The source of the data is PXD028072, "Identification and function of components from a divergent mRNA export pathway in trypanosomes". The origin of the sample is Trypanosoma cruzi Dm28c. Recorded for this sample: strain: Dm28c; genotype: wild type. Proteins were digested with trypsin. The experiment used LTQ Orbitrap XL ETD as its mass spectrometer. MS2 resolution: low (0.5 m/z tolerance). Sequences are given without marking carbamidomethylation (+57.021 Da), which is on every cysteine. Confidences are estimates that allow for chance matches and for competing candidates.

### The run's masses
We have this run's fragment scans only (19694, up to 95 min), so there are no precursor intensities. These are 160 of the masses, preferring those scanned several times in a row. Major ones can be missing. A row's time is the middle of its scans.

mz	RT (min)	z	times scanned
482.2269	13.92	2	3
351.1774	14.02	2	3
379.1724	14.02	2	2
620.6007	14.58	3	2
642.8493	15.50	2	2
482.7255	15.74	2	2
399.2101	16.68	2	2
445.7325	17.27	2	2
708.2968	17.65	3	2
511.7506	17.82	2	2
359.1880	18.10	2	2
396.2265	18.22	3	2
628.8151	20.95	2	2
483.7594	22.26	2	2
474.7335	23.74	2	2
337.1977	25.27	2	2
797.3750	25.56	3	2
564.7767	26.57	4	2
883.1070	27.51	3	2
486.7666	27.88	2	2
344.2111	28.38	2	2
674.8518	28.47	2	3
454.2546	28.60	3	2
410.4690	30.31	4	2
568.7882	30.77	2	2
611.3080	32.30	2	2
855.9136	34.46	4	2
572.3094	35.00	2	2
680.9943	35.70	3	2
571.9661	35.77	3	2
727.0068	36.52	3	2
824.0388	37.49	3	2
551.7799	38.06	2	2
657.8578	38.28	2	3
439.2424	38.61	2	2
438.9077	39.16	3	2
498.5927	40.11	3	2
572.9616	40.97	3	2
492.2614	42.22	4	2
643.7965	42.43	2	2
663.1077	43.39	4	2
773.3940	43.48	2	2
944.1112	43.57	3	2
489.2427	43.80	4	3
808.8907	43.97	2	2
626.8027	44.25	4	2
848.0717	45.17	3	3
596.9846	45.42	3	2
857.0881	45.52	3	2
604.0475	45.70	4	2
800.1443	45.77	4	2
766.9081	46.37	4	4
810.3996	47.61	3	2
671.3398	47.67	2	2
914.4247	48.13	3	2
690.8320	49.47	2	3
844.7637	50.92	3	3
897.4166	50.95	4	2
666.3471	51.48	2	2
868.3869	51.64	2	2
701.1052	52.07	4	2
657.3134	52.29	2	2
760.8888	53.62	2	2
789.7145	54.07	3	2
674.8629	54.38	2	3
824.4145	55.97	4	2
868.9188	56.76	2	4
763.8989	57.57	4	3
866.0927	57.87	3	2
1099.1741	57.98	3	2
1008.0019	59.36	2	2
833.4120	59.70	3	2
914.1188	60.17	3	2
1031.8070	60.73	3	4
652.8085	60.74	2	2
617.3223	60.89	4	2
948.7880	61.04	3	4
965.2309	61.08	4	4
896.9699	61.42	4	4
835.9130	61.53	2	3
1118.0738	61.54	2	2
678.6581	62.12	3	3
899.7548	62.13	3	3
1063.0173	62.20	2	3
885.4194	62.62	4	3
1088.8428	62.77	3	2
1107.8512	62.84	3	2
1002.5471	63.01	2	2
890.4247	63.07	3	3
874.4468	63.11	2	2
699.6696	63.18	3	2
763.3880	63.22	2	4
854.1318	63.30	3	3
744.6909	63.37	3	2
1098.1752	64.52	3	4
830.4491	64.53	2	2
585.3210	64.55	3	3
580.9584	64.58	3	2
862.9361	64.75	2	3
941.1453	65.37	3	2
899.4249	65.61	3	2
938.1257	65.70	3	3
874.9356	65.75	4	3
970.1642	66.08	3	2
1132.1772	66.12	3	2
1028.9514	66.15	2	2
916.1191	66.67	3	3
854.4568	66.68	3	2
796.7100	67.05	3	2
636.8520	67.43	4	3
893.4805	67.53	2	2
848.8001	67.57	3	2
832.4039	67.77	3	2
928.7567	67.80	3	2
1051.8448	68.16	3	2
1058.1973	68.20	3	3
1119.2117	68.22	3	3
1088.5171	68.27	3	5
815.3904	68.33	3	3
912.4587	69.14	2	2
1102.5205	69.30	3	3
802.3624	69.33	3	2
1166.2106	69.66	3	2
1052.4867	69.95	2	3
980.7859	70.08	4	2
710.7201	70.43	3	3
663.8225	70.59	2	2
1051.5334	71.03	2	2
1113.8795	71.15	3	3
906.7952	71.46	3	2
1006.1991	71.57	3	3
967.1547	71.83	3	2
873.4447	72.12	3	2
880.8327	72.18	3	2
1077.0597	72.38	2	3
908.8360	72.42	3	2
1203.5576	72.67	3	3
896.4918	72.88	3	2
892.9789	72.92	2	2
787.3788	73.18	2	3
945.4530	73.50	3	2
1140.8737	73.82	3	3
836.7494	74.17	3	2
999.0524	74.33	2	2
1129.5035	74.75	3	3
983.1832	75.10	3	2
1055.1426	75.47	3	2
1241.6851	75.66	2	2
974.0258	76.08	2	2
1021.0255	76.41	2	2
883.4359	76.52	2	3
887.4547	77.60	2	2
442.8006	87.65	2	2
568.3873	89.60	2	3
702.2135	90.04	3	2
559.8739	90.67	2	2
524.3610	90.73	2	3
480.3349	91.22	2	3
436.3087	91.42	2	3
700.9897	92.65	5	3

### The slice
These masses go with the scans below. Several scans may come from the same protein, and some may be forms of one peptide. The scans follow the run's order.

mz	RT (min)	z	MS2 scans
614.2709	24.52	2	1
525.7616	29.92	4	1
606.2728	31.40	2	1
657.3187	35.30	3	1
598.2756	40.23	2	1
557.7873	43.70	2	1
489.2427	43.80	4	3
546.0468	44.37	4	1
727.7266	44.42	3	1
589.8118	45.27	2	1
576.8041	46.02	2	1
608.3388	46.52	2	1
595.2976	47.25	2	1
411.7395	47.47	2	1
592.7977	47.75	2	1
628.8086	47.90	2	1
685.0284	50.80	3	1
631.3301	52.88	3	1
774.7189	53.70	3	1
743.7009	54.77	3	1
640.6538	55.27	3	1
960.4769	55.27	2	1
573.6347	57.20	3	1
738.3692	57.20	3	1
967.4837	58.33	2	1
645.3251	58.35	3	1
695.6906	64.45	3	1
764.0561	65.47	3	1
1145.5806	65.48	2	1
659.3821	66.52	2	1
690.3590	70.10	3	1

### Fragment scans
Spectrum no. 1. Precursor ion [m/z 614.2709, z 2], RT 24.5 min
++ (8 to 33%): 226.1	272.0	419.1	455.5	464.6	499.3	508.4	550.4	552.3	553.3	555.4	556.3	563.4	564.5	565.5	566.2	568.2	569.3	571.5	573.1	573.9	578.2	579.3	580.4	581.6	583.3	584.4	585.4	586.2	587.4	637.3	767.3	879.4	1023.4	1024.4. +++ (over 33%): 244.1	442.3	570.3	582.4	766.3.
Fragment assignments: 244.1 is b3-18; 419.1 is y4; 566.2 is y5; 637.3 is y6; 766.3 is y7; 767.3 is y7 iso1; 879.4 is y8; 1023.4 is y10
Match: GM[Oxidation]GSLEAM[Oxidation]SQGK
ID confidence: confident, 99%
Protein: Inosine-5'-monophosphate dehydrogenase (C3747_390g14, A0A2V2V384)

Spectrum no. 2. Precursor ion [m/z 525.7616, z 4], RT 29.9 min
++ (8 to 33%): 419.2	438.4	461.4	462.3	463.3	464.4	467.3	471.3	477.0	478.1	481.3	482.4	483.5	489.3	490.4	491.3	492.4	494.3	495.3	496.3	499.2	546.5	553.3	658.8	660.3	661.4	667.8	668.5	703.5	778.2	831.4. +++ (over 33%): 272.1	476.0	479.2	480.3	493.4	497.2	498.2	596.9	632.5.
Fragment assignments: 419.2 is b8(2+); 471.3 is y4-18; 489.3 is y4; 496.3 is b10-18(2+); 546.5 is y9(2+); 596.9 is y10(2+); 632.5 is y11(2+); 667.8 is y12(2+); 703.5 is y13(2+)
Match: NGHLLCAAATSTREEDKAR
ID confidence: probable, 90%
Protein: Inosine-5'-monophosphate dehydrogenase (C3747_390g14, A0A2V2V384)

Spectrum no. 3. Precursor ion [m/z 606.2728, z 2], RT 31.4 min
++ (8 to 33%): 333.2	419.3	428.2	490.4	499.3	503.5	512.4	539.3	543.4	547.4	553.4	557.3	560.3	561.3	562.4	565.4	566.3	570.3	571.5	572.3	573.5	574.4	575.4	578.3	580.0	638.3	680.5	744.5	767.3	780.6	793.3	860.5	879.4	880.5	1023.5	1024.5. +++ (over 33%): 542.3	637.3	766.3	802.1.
Relative to scan 1, this peptide measures about 16.00 Da lighter. Recurring here: scan 1's y4, y5, y6, y7, y8 and y10.
Fragment assignments: 333.2 is b4; 419.3 is y4; 428.2 is b5-18; 512.4 is y10(2+); 557.3 is b6-18; 566.3 is y5; 637.3 is y6; 638.3 is y6 iso1; 766.3 is y7; 767.3 is y7 iso1; 793.3 is b8; 879.4 is y8; 1023.5 is y10; 1024.5 is y10 iso1
Match: GMGSLEAM[Oxidation]SQGK
ID confidence: confident, 99%
Protein: Inosine-5'-monophosphate dehydrogenase (C3747_390g14, A0A2V2V384)

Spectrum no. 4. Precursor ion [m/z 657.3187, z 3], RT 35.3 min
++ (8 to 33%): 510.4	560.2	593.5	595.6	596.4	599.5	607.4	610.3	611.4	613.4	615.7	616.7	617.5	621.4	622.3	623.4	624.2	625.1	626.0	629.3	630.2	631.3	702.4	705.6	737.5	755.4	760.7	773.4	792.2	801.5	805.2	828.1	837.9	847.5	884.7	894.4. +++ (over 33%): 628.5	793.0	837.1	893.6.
Fragment assignments: 510.4 is y4; 599.5 is y11(2+); 628.5 is y17(3+); 737.5 is y13(2+); 755.4 is b7-18; 773.4 is b7; 801.5 is y14(2+); 837.1 is y15(2+); 847.5 is y7; 893.6 is y16(2+)
Match: SPIAQM[Oxidation]EGGVHSLHSFEK
ID confidence: probable, 90%
Protein: Inosine-5'-monophosphate dehydrogenase (C3747_390g14, A0A2V2V384)

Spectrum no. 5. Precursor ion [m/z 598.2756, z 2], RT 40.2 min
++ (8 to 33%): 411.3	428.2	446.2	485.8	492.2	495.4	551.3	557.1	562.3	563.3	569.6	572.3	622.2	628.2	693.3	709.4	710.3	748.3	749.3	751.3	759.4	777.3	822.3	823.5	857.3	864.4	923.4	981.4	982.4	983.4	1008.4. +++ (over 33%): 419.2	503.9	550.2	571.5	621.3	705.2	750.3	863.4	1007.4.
Compared with scan 3, the neutral mass is about 15.99 Da lighter. The peaks in common include that scan's y4. Moved by the same mass: scan 3's b8 to 777.3, y5 to 550.2, y6 to 621.3, y7 to 750.3, y8 to 863.4.
Fragment assignments: 419.2 is y4; 428.2 is b5-18; 446.2 is b5; 550.2 is y5; 551.3 is y5 iso1; 621.3 is y6; 622.2 is y6 iso1; 628.2 is b7-18; 749.3 is a8; 750.3 is y7; 751.3 is y7 iso1; 759.4 is b8-18; 777.3 is b8; 863.4 is y8; 1007.4 is y10; 1008.4 is y10 iso1
Match: GMGSLEAMSQGK
ID confidence: confident, 99%
Protein: Inosine-5'-monophosphate dehydrogenase (C3747_390g14, A0A2V2V384)

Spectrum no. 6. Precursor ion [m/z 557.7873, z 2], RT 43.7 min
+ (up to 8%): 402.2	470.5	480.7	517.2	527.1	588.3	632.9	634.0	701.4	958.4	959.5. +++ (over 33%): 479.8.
Fragment assignments: 402.2 is y4; 479.8 is y9(2+); 588.3 is y6; 958.4 is y9; 959.5 is y9 iso1
Match: GVPCIADGGLR
ID confidence: confident, 99%
Protein: Inosine-5'-monophosphate dehydrogenase (C3747_390g14, A0A2V2V384)

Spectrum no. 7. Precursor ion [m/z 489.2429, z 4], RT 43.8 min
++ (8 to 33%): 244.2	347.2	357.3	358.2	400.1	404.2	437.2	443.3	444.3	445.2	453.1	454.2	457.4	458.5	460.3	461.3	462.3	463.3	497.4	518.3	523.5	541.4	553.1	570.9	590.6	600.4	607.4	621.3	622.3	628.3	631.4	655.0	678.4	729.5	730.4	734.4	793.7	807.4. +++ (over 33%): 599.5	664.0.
Relative to scan 4, this peptide measures about 15.99 Da lighter. Recurring here: scan 4's y11(2+). Moved by the same mass, divided by the ion's charge: that scan's y13(2+) to 729.5, y14(2+) to 793.7.
Fragment assignments: 497.4 is b5; 570.9 is y10(2+); 599.5 is y11(2+); 628.3 is b6; 664.0 is y12(2+); 729.5 is y13(2+); 793.7 is y14(2+)
Match: SPIAQMEGGVHSLHSFEK
ID confidence: probable, 90%
Protein: Inosine-5'-monophosphate dehydrogenase (C3747_390g14, A0A2V2V384)

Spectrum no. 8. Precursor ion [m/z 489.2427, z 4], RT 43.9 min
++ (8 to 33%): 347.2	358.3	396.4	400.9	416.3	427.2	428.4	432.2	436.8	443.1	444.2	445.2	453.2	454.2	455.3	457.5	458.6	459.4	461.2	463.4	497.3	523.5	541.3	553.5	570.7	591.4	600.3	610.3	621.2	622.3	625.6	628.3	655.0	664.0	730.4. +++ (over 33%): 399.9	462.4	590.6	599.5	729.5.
The same precursor as scan 7 and at about the same time. Recurring here: scan 7's b5, b6, y10(2+), y11(2+), y12(2+) and y13(2+).
Fragment assignments: 399.9 is y11(3+); 443.1 is y12(3+); 497.3 is b5; 570.7 is y10(2+); 590.6 is y16(3+) or y11-18(2+); 599.5 is y11(2+); 610.3 is b6-18; 628.3 is b6; 664.0 is y12(2+); 729.5 is y13(2+)
Match: SPIAQMEGGVHSLHSFEK
ID confidence: probable, 90%
Protein: Inosine-5'-monophosphate dehydrogenase (C3747_390g14, A0A2V2V384)

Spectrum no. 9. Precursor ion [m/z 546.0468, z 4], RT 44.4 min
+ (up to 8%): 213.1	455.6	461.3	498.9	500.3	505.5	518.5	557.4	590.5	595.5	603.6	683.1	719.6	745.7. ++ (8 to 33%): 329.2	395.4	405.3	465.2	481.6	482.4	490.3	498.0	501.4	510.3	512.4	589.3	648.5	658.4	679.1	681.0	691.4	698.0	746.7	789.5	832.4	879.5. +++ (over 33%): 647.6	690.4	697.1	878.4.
Fragment assignments: 213.1 is b2-17; 329.2 is y3-17; 395.4 is y7(2+); 461.3 is y4; 465.2 is b13(3+); 498.0 is b14(3+); 589.3 is y5; 647.6 is b12(2+); 679.1 is b19(3+) or y19-18(3+); 690.4 is y6; 691.4 is y6 iso1; 697.1 is b13(2+); 746.7 is b14(2+); 789.5 is y7
Match: KTFPHLEVVAGNVVTQDQAK
ID confidence: probable, 90%
Protein: Inosine-5'-monophosphate dehydrogenase (C3747_390g14, A0A2V2V384)

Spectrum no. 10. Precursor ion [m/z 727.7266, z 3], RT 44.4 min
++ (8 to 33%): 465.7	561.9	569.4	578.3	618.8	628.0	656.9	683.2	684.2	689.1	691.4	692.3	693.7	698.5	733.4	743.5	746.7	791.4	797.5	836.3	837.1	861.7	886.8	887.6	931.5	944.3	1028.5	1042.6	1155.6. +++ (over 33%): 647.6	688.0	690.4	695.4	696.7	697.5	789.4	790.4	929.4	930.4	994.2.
Same neutral mass as scan 9, in a different charge state and at about the same time. Recurring here: scan 9's b12(2+), b13(2+), b14(2+), y6 and y7.
Fragment assignments: 561.9 is b10(2+); 647.6 is b12(2+); 688.0 is b13-18(2+); 690.4 is y6; 691.4 is y6 iso1; 696.7 is b13(2+); 746.7 is b14(2+); 789.4 is y7; 790.4 is y7 iso1
Match: KTFPHLEVVAGNVVTQDQAK
ID confidence: possible, 60%
Protein: Inosine-5'-monophosphate dehydrogenase (C3747_390g14, A0A2V2V384), if the peptide is right

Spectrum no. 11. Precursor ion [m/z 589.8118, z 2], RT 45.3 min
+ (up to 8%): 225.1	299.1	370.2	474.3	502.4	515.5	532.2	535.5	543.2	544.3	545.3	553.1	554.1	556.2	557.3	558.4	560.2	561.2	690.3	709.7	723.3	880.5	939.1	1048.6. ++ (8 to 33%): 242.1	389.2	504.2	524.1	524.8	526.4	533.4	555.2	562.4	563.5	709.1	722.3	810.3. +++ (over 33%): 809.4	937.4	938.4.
Fragment assignments: 225.1 is b2-17; 242.1 is b2; 299.1 is b3; 370.2 is b4; 389.2 is y3; 504.2 is y4; 524.8 is y10-18(2+) or y10-17(2+); 533.4 is y10(2+); 557.3 is y5-18; 722.3 is y6; 723.3 is y6 iso1; 809.4 is y7; 810.3 is y7 iso1; 880.5 is y8; 937.4 is y9; 938.4 is y9 iso1
Match: IQGASFADTLR
ID confidence: confident, 99%
Protein: Mitochondrial carrier protein (TCDM_09355, V5B5N3)

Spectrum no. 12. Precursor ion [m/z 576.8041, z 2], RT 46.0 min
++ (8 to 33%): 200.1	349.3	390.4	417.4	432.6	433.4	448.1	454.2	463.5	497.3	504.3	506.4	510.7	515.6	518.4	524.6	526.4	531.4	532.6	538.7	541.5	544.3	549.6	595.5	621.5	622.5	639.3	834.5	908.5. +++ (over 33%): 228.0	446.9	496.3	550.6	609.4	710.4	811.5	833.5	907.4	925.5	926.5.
Fragment assignments: 200.1 is a2; 228.0 is b2; 349.3 is y3; 463.5 is y8(2+); 496.3 is y4; 497.3 is y4 iso1; 544.3 is b5; 609.4 is y5; 639.3 is b6-18; 710.4 is y6; 811.5 is y7; 925.5 is y8; 926.5 is y8 iso1
Match: NLNTTIFSSR
ID confidence: confident, 99%
Protein: Mitochondrial carrier protein (TCDM_09355, V5B5N3)

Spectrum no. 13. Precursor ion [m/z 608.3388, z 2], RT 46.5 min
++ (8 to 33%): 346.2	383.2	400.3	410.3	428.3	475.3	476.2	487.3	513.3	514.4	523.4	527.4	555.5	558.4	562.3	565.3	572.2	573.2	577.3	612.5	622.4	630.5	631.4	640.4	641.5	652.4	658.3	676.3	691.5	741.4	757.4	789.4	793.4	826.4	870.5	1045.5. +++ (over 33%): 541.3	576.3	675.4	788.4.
Fragment assignments: 346.2 is y3; 400.3 is a5; 410.3 is b5-18; 428.3 is b5; 475.3 is y4; 476.2 is y4 iso1; 513.3 is a6; 523.4 is y10(2+); 541.3 is b6; 576.3 is y5; 577.3 is y5 iso1; 622.4 is b7-18; 640.4 is b7; 641.5 is b7 iso1; 658.3 is y6-17; 675.4 is y6; 676.3 is y6 iso1; 741.4 is b8; 788.4 is y7; 789.4 is y7 iso1; 870.5 is b9; 1045.5 is y10
Match: GISGILVTENGR
ID confidence: confident, 99%
Protein: Inosine-5'-monophosphate dehydrogenase (C3747_390g14, A0A2V2V384)

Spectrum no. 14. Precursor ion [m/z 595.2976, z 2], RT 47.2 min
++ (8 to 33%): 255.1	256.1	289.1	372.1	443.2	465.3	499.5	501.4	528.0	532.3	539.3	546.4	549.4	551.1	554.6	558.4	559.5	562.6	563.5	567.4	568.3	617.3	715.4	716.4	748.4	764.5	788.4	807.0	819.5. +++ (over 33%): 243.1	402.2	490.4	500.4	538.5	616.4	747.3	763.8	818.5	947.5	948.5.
Fragment assignments: 243.1 is b2; 289.1 is y2; 372.1 is b3; 402.2 is y3; 443.2 is b4; 616.4 is y5; 617.3 is y5 iso1; 747.3 is y6; 748.4 is y6 iso1; 788.4 is b7; 818.5 is y7; 819.5 is y7 iso1; 947.5 is y8; 948.5 is y8 iso1
Match: LEEAMDVLNR
ID confidence: confident, 99%
Protein: Inosine-5'-monophosphate dehydrogenase (C3747_390g14, A0A2V2V384)

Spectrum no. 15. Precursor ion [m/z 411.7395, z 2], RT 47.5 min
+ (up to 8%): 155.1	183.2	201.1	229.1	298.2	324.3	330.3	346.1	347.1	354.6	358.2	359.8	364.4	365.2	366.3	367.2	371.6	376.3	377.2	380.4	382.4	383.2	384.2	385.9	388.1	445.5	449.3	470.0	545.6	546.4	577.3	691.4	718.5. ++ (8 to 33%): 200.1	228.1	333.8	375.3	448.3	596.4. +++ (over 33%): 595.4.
Fragment assignments: 200.1 is a2; 228.1 is b2; 298.2 is y5(2+); 330.3 is y3-17; 358.2 is b3-17; 375.3 is b3; 376.3 is b3 iso1; 448.3 is y4; 449.3 is y4 iso1; 577.3 is y5-18; 595.4 is y5; 596.4 is y5 iso1
Match: NLFTSKL
ID confidence: confident, 99%
Protein: Inosine-5'-monophosphate dehydrogenase (C3747_390g14, A0A2V2V384)

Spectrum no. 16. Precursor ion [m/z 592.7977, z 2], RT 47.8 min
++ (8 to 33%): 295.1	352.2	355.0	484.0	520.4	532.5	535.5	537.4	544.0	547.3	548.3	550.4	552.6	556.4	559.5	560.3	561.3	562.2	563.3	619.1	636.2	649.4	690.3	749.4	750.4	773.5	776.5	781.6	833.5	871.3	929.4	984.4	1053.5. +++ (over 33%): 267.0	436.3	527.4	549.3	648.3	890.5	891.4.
Fragment assignments: 267.0 is a2; 295.1 is b2; 352.2 is b3; 436.3 is y3; 527.4 is y9(2+); 549.3 is y4; 550.4 is y4 iso1; 619.1 is b6-17; 636.2 is b6; 648.3 is y5; 649.4 is y5 iso1; 749.4 is b7; 750.4 is b7 iso1; 776.5 is y6; 833.5 is y7; 890.5 is y8; 891.4 is y8 iso1; 1053.5 is y9
Match: MYGGQVLFNR
ID confidence: confident, 99%
Protein: Inosine-5'-monophosphate dehydrogenase (C3747_390g14, A0A2V2V384)

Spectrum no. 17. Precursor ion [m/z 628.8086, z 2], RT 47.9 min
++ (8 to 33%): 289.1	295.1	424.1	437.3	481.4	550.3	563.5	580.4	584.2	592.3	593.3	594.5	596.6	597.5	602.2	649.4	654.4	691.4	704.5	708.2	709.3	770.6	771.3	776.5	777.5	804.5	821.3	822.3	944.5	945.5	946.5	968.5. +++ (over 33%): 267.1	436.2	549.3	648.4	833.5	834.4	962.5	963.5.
Fragment assignments: 267.1 is a2; 289.1 is y2; 295.1 is b2; 424.1 is b3; 436.2 is y3; 437.3 is y3 iso1; 549.3 is y4; 550.3 is y4 iso1; 563.5 is y9(2+); 592.3 is b5-17; 648.4 is y5; 649.4 is y5 iso1; 708.2 is b6; 709.3 is b6 iso1; 776.5 is y6; 777.5 is y6 iso1; 821.3 is b7; 822.3 is b7 iso1; 833.5 is y7; 834.4 is y7 iso1; 962.5 is y8; 963.5 is y8 iso1; 968.5 is b8
Match: MYEGQVLFNR
ID confidence: confident, 99%
Protein: a variant or close relative of Inosine-5'-monophosphate dehydrogenase (C3747_390g14, A0A2V2V384)

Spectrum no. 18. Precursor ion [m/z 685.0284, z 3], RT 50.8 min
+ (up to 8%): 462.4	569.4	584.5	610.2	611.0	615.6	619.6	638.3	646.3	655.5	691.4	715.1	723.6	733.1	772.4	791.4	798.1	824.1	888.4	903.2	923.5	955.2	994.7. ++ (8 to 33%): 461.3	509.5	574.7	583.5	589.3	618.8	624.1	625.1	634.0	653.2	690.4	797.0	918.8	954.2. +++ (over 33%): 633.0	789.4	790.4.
Relative to scan 9, this peptide measures about 128.09 Da lighter. Recurring here: that scan's y4, y5, y6 and y7. Moved by the same mass, divided by the ion's charge: scan 9's b12(2+) to 583.5 (b11(2+) here), b13(2+) to 633.0 (b12(2+) here).
Fragment assignments: 461.3 is y4; 583.5 is b11(2+); 589.3 is y5; 624.1 is b12-18(2+); 633.0 is b12(2+); 690.4 is y6; 691.4 is y6 iso1; 733.1 is b14(2+); 772.4 is y7-17; 789.4 is y7; 790.4 is y7 iso1; 797.0 is b15(2+); 888.4 is y8; 903.2 is y17(2+); 918.8 is b17(2+); 923.5 is b8; 954.2 is b18(2+); 994.7 is b9
Match: TFPHLEVVAGNVVTQDQAK
ID confidence: confident, 99%
Protein: Inosine-5'-monophosphate dehydrogenase (C3747_390g14, A0A2V2V384)

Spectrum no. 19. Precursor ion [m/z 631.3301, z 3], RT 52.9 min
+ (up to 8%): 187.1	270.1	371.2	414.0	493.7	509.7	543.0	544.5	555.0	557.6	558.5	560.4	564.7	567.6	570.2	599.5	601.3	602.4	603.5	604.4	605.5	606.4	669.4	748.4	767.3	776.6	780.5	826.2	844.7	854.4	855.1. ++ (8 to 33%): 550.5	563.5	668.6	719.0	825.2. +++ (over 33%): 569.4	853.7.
Fragment assignments: 550.5 is y15(3+); 563.5 is y10(2+); 569.4 is y16(3+); 668.6 is y12(2+); 719.0 is y13(2+); 776.6 is y14(2+); 825.2 is y15(2+); 844.7 is y16-18(2+); 853.7 is y16(2+)
Match: SVGPDTPISVIHEINADK
ID confidence: confident, 99%
Protein: Inosine-5'-monophosphate dehydrogenase (C3747_390g14, A0A2V2V384)

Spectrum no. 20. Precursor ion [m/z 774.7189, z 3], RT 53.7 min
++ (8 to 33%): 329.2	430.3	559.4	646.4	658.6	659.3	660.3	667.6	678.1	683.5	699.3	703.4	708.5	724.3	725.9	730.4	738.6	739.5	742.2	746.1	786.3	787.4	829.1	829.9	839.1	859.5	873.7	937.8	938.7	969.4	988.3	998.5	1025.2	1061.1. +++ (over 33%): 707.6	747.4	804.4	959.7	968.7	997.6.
Fragment assignments: 329.2 is y3; 430.3 is y4; 559.4 is y5; 646.4 is y6; 724.3 is b15(2+); 730.4 is y7-17; 747.4 is y7; 804.4 is y8; 829.9 is b18-18(2+); 839.1 is b18(2+); 968.7 is y20-18(2+); 997.6 is b21(2+); 1025.2 is y21-18(2+)
Match: ALAIGANTAM[Oxidation]LGSM[Oxidation]LAGTSETPGR
ID confidence: probable, 90%
Protein: Inosine-5'-monophosphate dehydrogenase (C3747_390g14, A0A2V2V384)

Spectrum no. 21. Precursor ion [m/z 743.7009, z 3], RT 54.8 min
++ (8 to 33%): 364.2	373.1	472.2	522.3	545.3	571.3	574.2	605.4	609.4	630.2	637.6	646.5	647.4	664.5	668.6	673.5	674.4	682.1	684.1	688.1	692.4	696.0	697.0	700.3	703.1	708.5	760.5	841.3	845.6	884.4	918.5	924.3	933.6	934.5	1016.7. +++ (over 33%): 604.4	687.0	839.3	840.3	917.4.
Fragment assignments: 364.2 is b3; 522.3 is y4; 574.2 is b5; 609.4 is y5; 637.6 is b12-18(2+); 646.5 is b12(2+); 673.5 is b6; 687.0 is b13-18(2+); 696.0 is b13(2+); 760.5 is b7; 839.3 is y7; 840.3 is y7 iso1; 845.6 is b16-18(2+); 933.6 is y17(2+)
Match: LHIPIVSSPMDTVTESEM[Oxidation]AR
ID confidence: probable, 90%
Protein: Inosine-5'-monophosphate dehydrogenase (C3747_390g14, A0A2V2V384)

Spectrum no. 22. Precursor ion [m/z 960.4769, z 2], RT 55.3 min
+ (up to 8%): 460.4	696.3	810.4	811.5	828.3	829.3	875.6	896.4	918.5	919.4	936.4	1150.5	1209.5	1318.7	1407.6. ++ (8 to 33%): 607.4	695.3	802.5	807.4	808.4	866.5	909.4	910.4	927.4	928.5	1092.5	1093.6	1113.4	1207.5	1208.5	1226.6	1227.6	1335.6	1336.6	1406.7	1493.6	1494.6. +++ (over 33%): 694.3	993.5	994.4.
Fragment assignments: 460.4 is y4; 607.4 is y5; 694.3 is y6; 802.5 is y15-18(2+); 807.4 is y7; 808.4 is y7 iso1; 810.4 is b8-18; 828.3 is b8; 866.5 is y16-18(2+); 875.6 is y16(2+); 909.4 is b9-18; 910.4 is b9-17; 918.5 is y8-18; 919.4 is y8-17; 927.4 is b9; 928.5 is b9 iso1; 936.4 is y8; 993.5 is y9; 994.4 is y9 iso1; 1092.5 is y10; 1093.6 is y10 iso1; 1113.4 is b11; 1207.5 is y11; 1226.6 is b12; 1227.6 is b12 iso1; 1318.7 is y12-17; 1335.6 is y12; 1336.6 is y12 iso1; 1406.7 is y13; 1407.6 is y13 iso1; 1493.6 is y14; 1494.6 is y14 iso1
Match: GLQQSAQDVGEISFDAVR
ID confidence: confident, 99%
Protein: a variant or close relative of Inosine-5'-monophosphate dehydrogenase (C3747_390g14, A0A2V2V384)

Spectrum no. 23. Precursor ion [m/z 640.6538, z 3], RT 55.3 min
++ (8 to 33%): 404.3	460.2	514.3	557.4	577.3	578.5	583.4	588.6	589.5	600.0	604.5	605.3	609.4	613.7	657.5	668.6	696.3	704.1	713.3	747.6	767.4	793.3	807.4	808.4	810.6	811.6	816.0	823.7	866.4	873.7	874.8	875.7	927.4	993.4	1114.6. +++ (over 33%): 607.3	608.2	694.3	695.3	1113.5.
Same neutral mass as scan 22, in a different charge state and at about the same time. Recurring here: that scan's b9, b11, y4, y5, y6, y7 and y9.
Fragment assignments: 404.3 is y7(2+); 460.2 is y4; 514.3 is b5; 557.4 is b11(2+); 604.5 is y11(2+); 607.3 is y5; 657.5 is b13(2+); 668.6 is y12(2+); 694.3 is y6; 695.3 is y6 iso1; 704.1 is y13(2+); 713.3 is b7; 747.6 is y14(2+); 807.4 is y7; 811.6 is y15(2+); 866.4 is y16-18(2+); 873.7 is b17(2+); 927.4 is b9; 993.4 is y9; 1113.5 is b11; 1114.6 is b11 iso1
Match: GLQQSAQDVGEISFDAVR
ID confidence: confident, 99%
Protein: a variant or close relative of Inosine-5'-monophosphate dehydrogenase (C3747_390g14, A0A2V2V384)

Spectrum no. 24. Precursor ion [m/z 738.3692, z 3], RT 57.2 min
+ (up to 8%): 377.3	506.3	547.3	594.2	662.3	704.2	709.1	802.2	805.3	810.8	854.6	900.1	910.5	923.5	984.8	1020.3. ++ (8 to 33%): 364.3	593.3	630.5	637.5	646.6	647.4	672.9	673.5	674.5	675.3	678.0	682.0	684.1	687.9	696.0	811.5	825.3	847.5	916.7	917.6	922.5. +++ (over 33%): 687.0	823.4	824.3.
Against scan 21, the neutral mass is about 16.00 Da lighter. The peaks in common include that scan's b3, b6, b12(2+) and b13(2+). Moved by the same mass: that scan's y4 to 506.3, y5 to 593.3, y7 to 823.4.
Fragment assignments: 364.3 is b3; 377.3 is y3; 506.3 is y4; 593.3 is y5; 594.2 is y5 iso1; 637.5 is b12-18(2+); 646.6 is b12(2+); 673.5 is b6; 674.5 is b6 iso1; 684.1 is y12(2+); 687.0 is b13-18(2+); 696.0 is b13(2+); 805.3 is y7-18; 823.4 is y7; 824.3 is y7 iso1; 847.5 is b8; 854.6 is b16(2+); 922.5 is y8; 923.5 is y8 iso1; 984.8 is b18(2+)
Match: LHIPIVSSPMDTVTESEMAR
ID confidence: confident, 99%
Protein: Inosine-5'-monophosphate dehydrogenase (C3747_390g14, A0A2V2V384)

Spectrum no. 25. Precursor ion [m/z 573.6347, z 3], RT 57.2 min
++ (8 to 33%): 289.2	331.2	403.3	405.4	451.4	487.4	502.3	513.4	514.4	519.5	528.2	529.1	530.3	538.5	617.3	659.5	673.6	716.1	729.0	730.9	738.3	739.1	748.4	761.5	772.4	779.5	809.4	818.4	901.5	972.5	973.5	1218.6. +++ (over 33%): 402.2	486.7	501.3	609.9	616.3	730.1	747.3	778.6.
Relative to scan 14, this peptide measures about 529.30 Da heavier. The peaks in common include scan 14's y2, y3, y5, y6 and y7. Shifted by that mass: scan 14's b2 to 772.4 (b6 here), b3 to 901.5 (b7 here), b4 to 972.5 (b8 here).
Fragment assignments: 289.2 is y2; 402.2 is y3; 403.3 is y3 iso1; 451.4 is b7(2+); 486.7 is b8(2+); 501.3 is y4; 502.3 is y4 iso1; 519.5 is y13(3+); 609.9 is b10(2+); 616.3 is y5; 617.3 is y5 iso1; 659.5 is b11(2+); 673.6 is y11(2+); 716.1 is b12(2+); 730.1 is y12(2+); 747.3 is y6; 748.4 is y6 iso1; 772.4 is b6; 778.6 is y13(2+); 818.4 is y7; 901.5 is b7; 972.5 is b8; 973.5 is b8 iso1; 1218.6 is b10
Match: YPIRLEEAMDVLNR
ID confidence: confident, 99%
Protein: Inosine-5'-monophosphate dehydrogenase (C3747_390g14, A0A2V2V384)

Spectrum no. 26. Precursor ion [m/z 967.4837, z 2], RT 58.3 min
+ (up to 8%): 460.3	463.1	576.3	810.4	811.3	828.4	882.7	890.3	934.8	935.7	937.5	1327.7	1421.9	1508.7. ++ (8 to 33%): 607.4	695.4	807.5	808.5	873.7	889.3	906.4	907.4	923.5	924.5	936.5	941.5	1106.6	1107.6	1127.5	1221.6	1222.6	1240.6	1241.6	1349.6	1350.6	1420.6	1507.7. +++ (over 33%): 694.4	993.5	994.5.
Fragment assignments: 460.3 is y4; 607.4 is y5; 694.4 is y6; 807.5 is y7; 808.5 is y7 iso1; 810.4 is b8-18; 828.4 is b8; 882.7 is y16(2+); 923.5 is b9-18; 936.5 is y8; 937.5 is y8 iso1; 941.5 is b9; 993.5 is y9; 994.5 is y9 iso1; 1106.6 is y10; 1107.6 is y10 iso1; 1127.5 is b11; 1221.6 is y11; 1240.6 is b12; 1241.6 is b12 iso1; 1327.7 is b13; 1349.6 is y12; 1350.6 is y12 iso1; 1420.6 is y13; 1507.7 is y14; 1508.7 is y14 iso1
Match: GLQQSAQDIGEISFDAVR
ID confidence: confident, 99%
Protein: Inosine-5'-monophosphate dehydrogenase (C3747_390g14, A0A2V2V384)

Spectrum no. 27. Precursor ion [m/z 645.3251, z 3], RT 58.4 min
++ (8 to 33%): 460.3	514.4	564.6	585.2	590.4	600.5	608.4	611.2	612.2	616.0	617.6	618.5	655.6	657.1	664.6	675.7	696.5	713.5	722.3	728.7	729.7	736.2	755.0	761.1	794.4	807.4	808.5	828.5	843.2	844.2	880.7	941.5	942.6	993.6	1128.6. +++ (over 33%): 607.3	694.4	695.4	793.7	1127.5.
The same neutral mass as scan 26, in a different charge state and at about the same time. Recurring here: scan 26's b8, b9, b11, y4, y5, y6, y7 and y9.
Fragment assignments: 460.3 is y4; 514.4 is b5; 564.6 is b11(2+); 585.2 is b6; 607.3 is y5; 608.4 is y5 iso1; 664.6 is b13(2+); 675.7 is y12(2+); 694.4 is y6; 695.4 is y6 iso1; 713.5 is b7; 807.4 is y7; 808.5 is y7 iso1; 828.5 is b8; 880.7 is b17(2+); 941.5 is b9; 942.6 is b9 iso1; 993.6 is y9; 1127.5 is b11; 1128.6 is b11 iso1
Match: GLQQSAQDIGEISFDAVR
ID confidence: confident, 99%
Protein: Inosine-5'-monophosphate dehydrogenase (C3747_390g14, A0A2V2V384)

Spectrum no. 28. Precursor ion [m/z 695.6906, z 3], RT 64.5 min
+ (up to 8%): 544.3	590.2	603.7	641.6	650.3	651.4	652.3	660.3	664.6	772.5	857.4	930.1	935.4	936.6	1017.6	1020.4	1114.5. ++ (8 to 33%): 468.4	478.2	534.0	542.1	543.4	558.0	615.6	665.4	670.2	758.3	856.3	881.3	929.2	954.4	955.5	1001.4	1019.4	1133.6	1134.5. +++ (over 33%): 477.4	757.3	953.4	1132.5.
Fragment assignments: 477.4 is y8(2+); 534.0 is y9(2+); 542.1 is y4; 590.2 is b5; 615.6 is b11(2+); 670.2 is y5; 757.3 is y6; 758.3 is y6 iso1; 772.5 is b14(2+); 856.3 is y7; 929.2 is y16(2+); 935.4 is y8-18; 953.4 is y8; 954.4 is y8 iso1; 1001.4 is b9-18; 1019.4 is b9; 1020.4 is b9 iso1; 1114.5 is b10-18; 1132.5 is b10; 1133.6 is b10 iso1
Match: DIDFVKDVSLPVSQFM[Oxidation]TK
ID confidence: probable, 90%
Protein: Inosine-5'-monophosphate dehydrogenase (C3747_390g14, A0A2V2V384)

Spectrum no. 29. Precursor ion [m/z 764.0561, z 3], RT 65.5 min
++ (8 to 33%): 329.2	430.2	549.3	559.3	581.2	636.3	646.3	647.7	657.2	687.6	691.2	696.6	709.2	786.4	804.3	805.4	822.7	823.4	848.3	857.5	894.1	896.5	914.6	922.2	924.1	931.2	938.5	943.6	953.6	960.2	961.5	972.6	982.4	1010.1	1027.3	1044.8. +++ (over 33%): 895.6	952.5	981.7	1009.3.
Compared with scan 20, this peptide measures about 31.99 Da lighter. Recurring here: scan 20's y3, y4, y5, y6 and y8. Shifted by that mass, divided by the ion's charge: that scan's b21(2+) to 981.7.
Fragment assignments: 329.2 is y3; 430.2 is y4; 559.3 is y5; 646.3 is y6; 786.4 is y8-18; 804.3 is y8; 914.6 is b10; 924.1 is y19-18(2+); 931.2 is b20(2+); 952.5 is y20-18(2+); 961.5 is y20(2+); 972.6 is b21-18(2+); 981.7 is b21(2+)
Match: ALAIGANTAMLGSMLAGTSETPGR
ID confidence: probable, 90%
Protein: Inosine-5'-monophosphate dehydrogenase (C3747_390g14, A0A2V2V384)

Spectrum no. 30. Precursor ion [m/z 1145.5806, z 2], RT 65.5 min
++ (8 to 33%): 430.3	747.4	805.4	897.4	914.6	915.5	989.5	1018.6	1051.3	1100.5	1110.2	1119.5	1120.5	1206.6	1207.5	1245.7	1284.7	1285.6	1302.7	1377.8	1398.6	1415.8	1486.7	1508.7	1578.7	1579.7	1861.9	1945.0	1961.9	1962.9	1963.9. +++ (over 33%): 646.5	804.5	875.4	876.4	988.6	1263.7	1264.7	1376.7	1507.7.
Same neutral mass as scan 29, in a different charge state and at about the same time. Shared peaks include scan 29's b10, y4, y6 and y8.
Fragment assignments: 430.3 is y4; 646.5 is y6; 747.4 is y7; 804.5 is y8; 805.4 is y8 iso1; 875.4 is y9; 876.4 is y9 iso1; 897.4 is b10-17; 914.6 is b10; 915.5 is b10 iso1; 988.6 is y10; 989.5 is y10 iso1; 1110.2 is y23(2+); 1119.5 is y11; 1120.5 is y11 iso1; 1206.6 is y12; 1207.5 is y12 iso1; 1245.7 is y13-18; 1263.7 is y13; 1264.7 is y13 iso1; 1284.7 is b14-18; 1285.6 is b14-17; 1302.7 is b14; 1376.7 is y14; 1377.8 is y14 iso1; 1415.8 is b15; 1486.7 is b16; 1507.7 is y15; 1508.7 is y15 iso1; 1578.7 is y16; 1945.0 is b21-17; 1961.9 is b21; 1962.9 is b21 iso1
Match: ALAIGANTAMLGSMLAGTSETPGR
ID confidence: confident, 99%
Protein: Inosine-5'-monophosphate dehydrogenase (C3747_390g14, A0A2V2V384)

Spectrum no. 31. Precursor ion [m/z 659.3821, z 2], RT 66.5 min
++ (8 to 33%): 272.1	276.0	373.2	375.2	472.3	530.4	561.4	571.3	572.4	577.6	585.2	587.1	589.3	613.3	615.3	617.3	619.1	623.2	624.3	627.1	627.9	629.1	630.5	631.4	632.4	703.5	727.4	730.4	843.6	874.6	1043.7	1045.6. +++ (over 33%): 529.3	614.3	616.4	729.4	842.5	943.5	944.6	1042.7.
Fragment assignments: 276.0 is b3; 375.2 is b4; 472.3 is y8(2+); 529.3 is y4; 530.4 is y4 iso1; 571.3 is b6-18; 589.3 is b6; 616.4 is y5; 617.3 is y5 iso1; 729.4 is y6; 730.4 is y6 iso1; 842.5 is y7; 843.6 is y7 iso1; 943.5 is y8; 944.6 is y8 iso1; 1042.7 is y9; 1043.7 is y9 iso1
Match: M[Oxidation]GAVTILSQLLR
ID confidence: confident, 99%
Protein: Mitochondrial carrier protein (TCDM_09355, V5B5N3)

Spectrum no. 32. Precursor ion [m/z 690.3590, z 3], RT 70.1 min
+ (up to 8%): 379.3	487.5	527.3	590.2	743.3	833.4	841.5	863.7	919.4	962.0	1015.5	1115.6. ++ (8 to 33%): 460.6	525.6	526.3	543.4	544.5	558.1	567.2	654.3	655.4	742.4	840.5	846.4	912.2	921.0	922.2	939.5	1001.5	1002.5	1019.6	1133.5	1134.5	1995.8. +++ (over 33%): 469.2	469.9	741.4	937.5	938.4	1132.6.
Against scan 28, the neutral mass is about 15.99 Da lighter. Shared peaks include scan 28's b5, b9 and b10. Moved by the same mass: that scan's y4 to 526.3, y5 to 654.3, y6 to 741.4, y7 to 840.5, y8 to 937.5.
Fragment assignments: 379.3 is y3; 469.2 is y8(2+); 525.6 is y9(2+); 526.3 is y4; 527.3 is y4 iso1; 558.1 is b10-18(2+) or b10-17(2+); 567.2 is b10(2+); 590.2 is b5; 654.3 is y5; 741.4 is y6; 742.4 is y6 iso1; 833.4 is b7; 840.5 is y7; 841.5 is y7 iso1; 846.4 is b15(2+); 863.7 is y15(2+); 919.4 is y8-18; 921.0 is y16(2+); 937.5 is y8; 938.4 is y8 iso1; 962.0 is b17(2+); 1001.5 is b9-18; 1002.5 is b9-18 iso1; 1019.6 is b9; 1115.6 is b10-17; 1132.6 is b10; 1133.5 is b10 iso1
Match: DIDFVKDVSLPVSQFMTK
ID confidence: confident, 99%
Protein: Inosine-5'-monophosphate dehydrogenase (C3747_390g14, A0A2V2V384)

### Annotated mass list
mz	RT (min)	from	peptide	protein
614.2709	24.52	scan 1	GM[Oxidation]GSLEAM[Oxidation]SQGK	Inosine-5'-monophosphate dehydrogenase (A0A2V2V384)
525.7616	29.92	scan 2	NGHLLCAAATSTREEDKAR	Inosine-5'-monophosphate dehydrogenase (A0A2V2V384)
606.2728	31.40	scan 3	GMGSLEAM[Oxidation]SQGK	Inosine-5'-monophosphate dehydrogenase (A0A2V2V384)
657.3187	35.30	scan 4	SPIAQM[Oxidation]EGGVHSLHSFEK	Inosine-5'-monophosphate dehydrogenase (A0A2V2V384)
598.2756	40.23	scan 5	GMGSLEAMSQGK	Inosine-5'-monophosphate dehydrogenase (A0A2V2V384)
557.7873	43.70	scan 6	GVPCIADGGLR	Inosine-5'-monophosphate dehydrogenase (A0A2V2V384)
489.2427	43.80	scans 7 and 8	SPIAQMEGGVHSLHSFEK	Inosine-5'-monophosphate dehydrogenase (A0A2V2V384)
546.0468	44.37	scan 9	KTFPHLEVVAGNVVTQDQAK	Inosine-5'-monophosphate dehydrogenase (A0A2V2V384)
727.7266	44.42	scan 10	KTFPHLEVVAGNVVTQDQAK (uncertain)	Inosine-5'-monophosphate dehydrogenase (A0A2V2V384), if the peptide is right
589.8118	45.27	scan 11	IQGASFADTLR	Mitochondrial carrier protein (V5B5N3)
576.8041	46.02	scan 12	NLNTTIFSSR	Mitochondrial carrier protein (V5B5N3)
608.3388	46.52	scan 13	GISGILVTENGR	Inosine-5'-monophosphate dehydrogenase (A0A2V2V384)
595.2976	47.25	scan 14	LEEAMDVLNR	Inosine-5'-monophosphate dehydrogenase (A0A2V2V384)
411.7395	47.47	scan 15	NLFTSKL	Inosine-5'-monophosphate dehydrogenase (A0A2V2V384)
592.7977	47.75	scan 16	MYGGQVLFNR	Inosine-5'-monophosphate dehydrogenase (A0A2V2V384)
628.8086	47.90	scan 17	MYEGQVLFNR	a variant or close relative of Inosine-5'-monophosphate dehydrogenase (A0A2V2V384)
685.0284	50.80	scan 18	TFPHLEVVAGNVVTQDQAK	Inosine-5'-monophosphate dehydrogenase (A0A2V2V384)
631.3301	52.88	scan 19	SVGPDTPISVIHEINADK	Inosine-5'-monophosphate dehydrogenase (A0A2V2V384)
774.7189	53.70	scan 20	ALAIGANTAM[Oxidation]LGSM[Oxidation]LAGTSETPGR	Inosine-5'-monophosphate dehydrogenase (A0A2V2V384)
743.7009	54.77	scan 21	LHIPIVSSPMDTVTESEM[Oxidation]AR	Inosine-5'-monophosphate dehydrogenase (A0A2V2V384)
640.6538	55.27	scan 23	GLQQSAQDVGEISFDAVR	a variant or close relative of Inosine-5'-monophosphate dehydrogenase (A0A2V2V384)
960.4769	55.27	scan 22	GLQQSAQDVGEISFDAVR	a variant or close relative of Inosine-5'-monophosphate dehydrogenase (A0A2V2V384)
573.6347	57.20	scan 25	YPIRLEEAMDVLNR	Inosine-5'-monophosphate dehydrogenase (A0A2V2V384)
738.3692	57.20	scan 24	LHIPIVSSPMDTVTESEMAR	Inosine-5'-monophosphate dehydrogenase (A0A2V2V384)
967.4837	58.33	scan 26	GLQQSAQDIGEISFDAVR	Inosine-5'-monophosphate dehydrogenase (A0A2V2V384)
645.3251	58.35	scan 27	GLQQSAQDIGEISFDAVR	Inosine-5'-monophosphate dehydrogenase (A0A2V2V384)
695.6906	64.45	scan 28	DIDFVKDVSLPVSQFM[Oxidation]TK	Inosine-5'-monophosphate dehydrogenase (A0A2V2V384)
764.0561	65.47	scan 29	ALAIGANTAMLGSMLAGTSETPGR	Inosine-5'-monophosphate dehydrogenase (A0A2V2V384)
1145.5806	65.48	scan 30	ALAIGANTAMLGSMLAGTSETPGR	Inosine-5'-monophosphate dehydrogenase (A0A2V2V384)
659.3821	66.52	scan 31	M[Oxidation]GAVTILSQLLR	Mitochondrial carrier protein (V5B5N3)
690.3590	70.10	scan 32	DIDFVKDVSLPVSQFMTK	Inosine-5'-monophosphate dehydrogenase (A0A2V2V384)

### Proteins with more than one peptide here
- Scans 1, 2, 3, 4, 5, 6, 7, 8, 9, 13, 14, 15, 16, 17, 18, 19, 20, 21, 22, 23, 24, 25, 26, 27, 28, 29, 30 and 32: 18 peptides of Inosine-5'-monophosphate dehydrogenase (C3747_390g14, A0A2V2V384) or of its close relatives. Scan 10 may belong here too.
- Scans 11, 12 and 31: 3 peptides of Mitochondrial carrier protein (TCDM_09355, V5B5N3). These scans cover residues 63-83 and 269-280 of its 329 residues.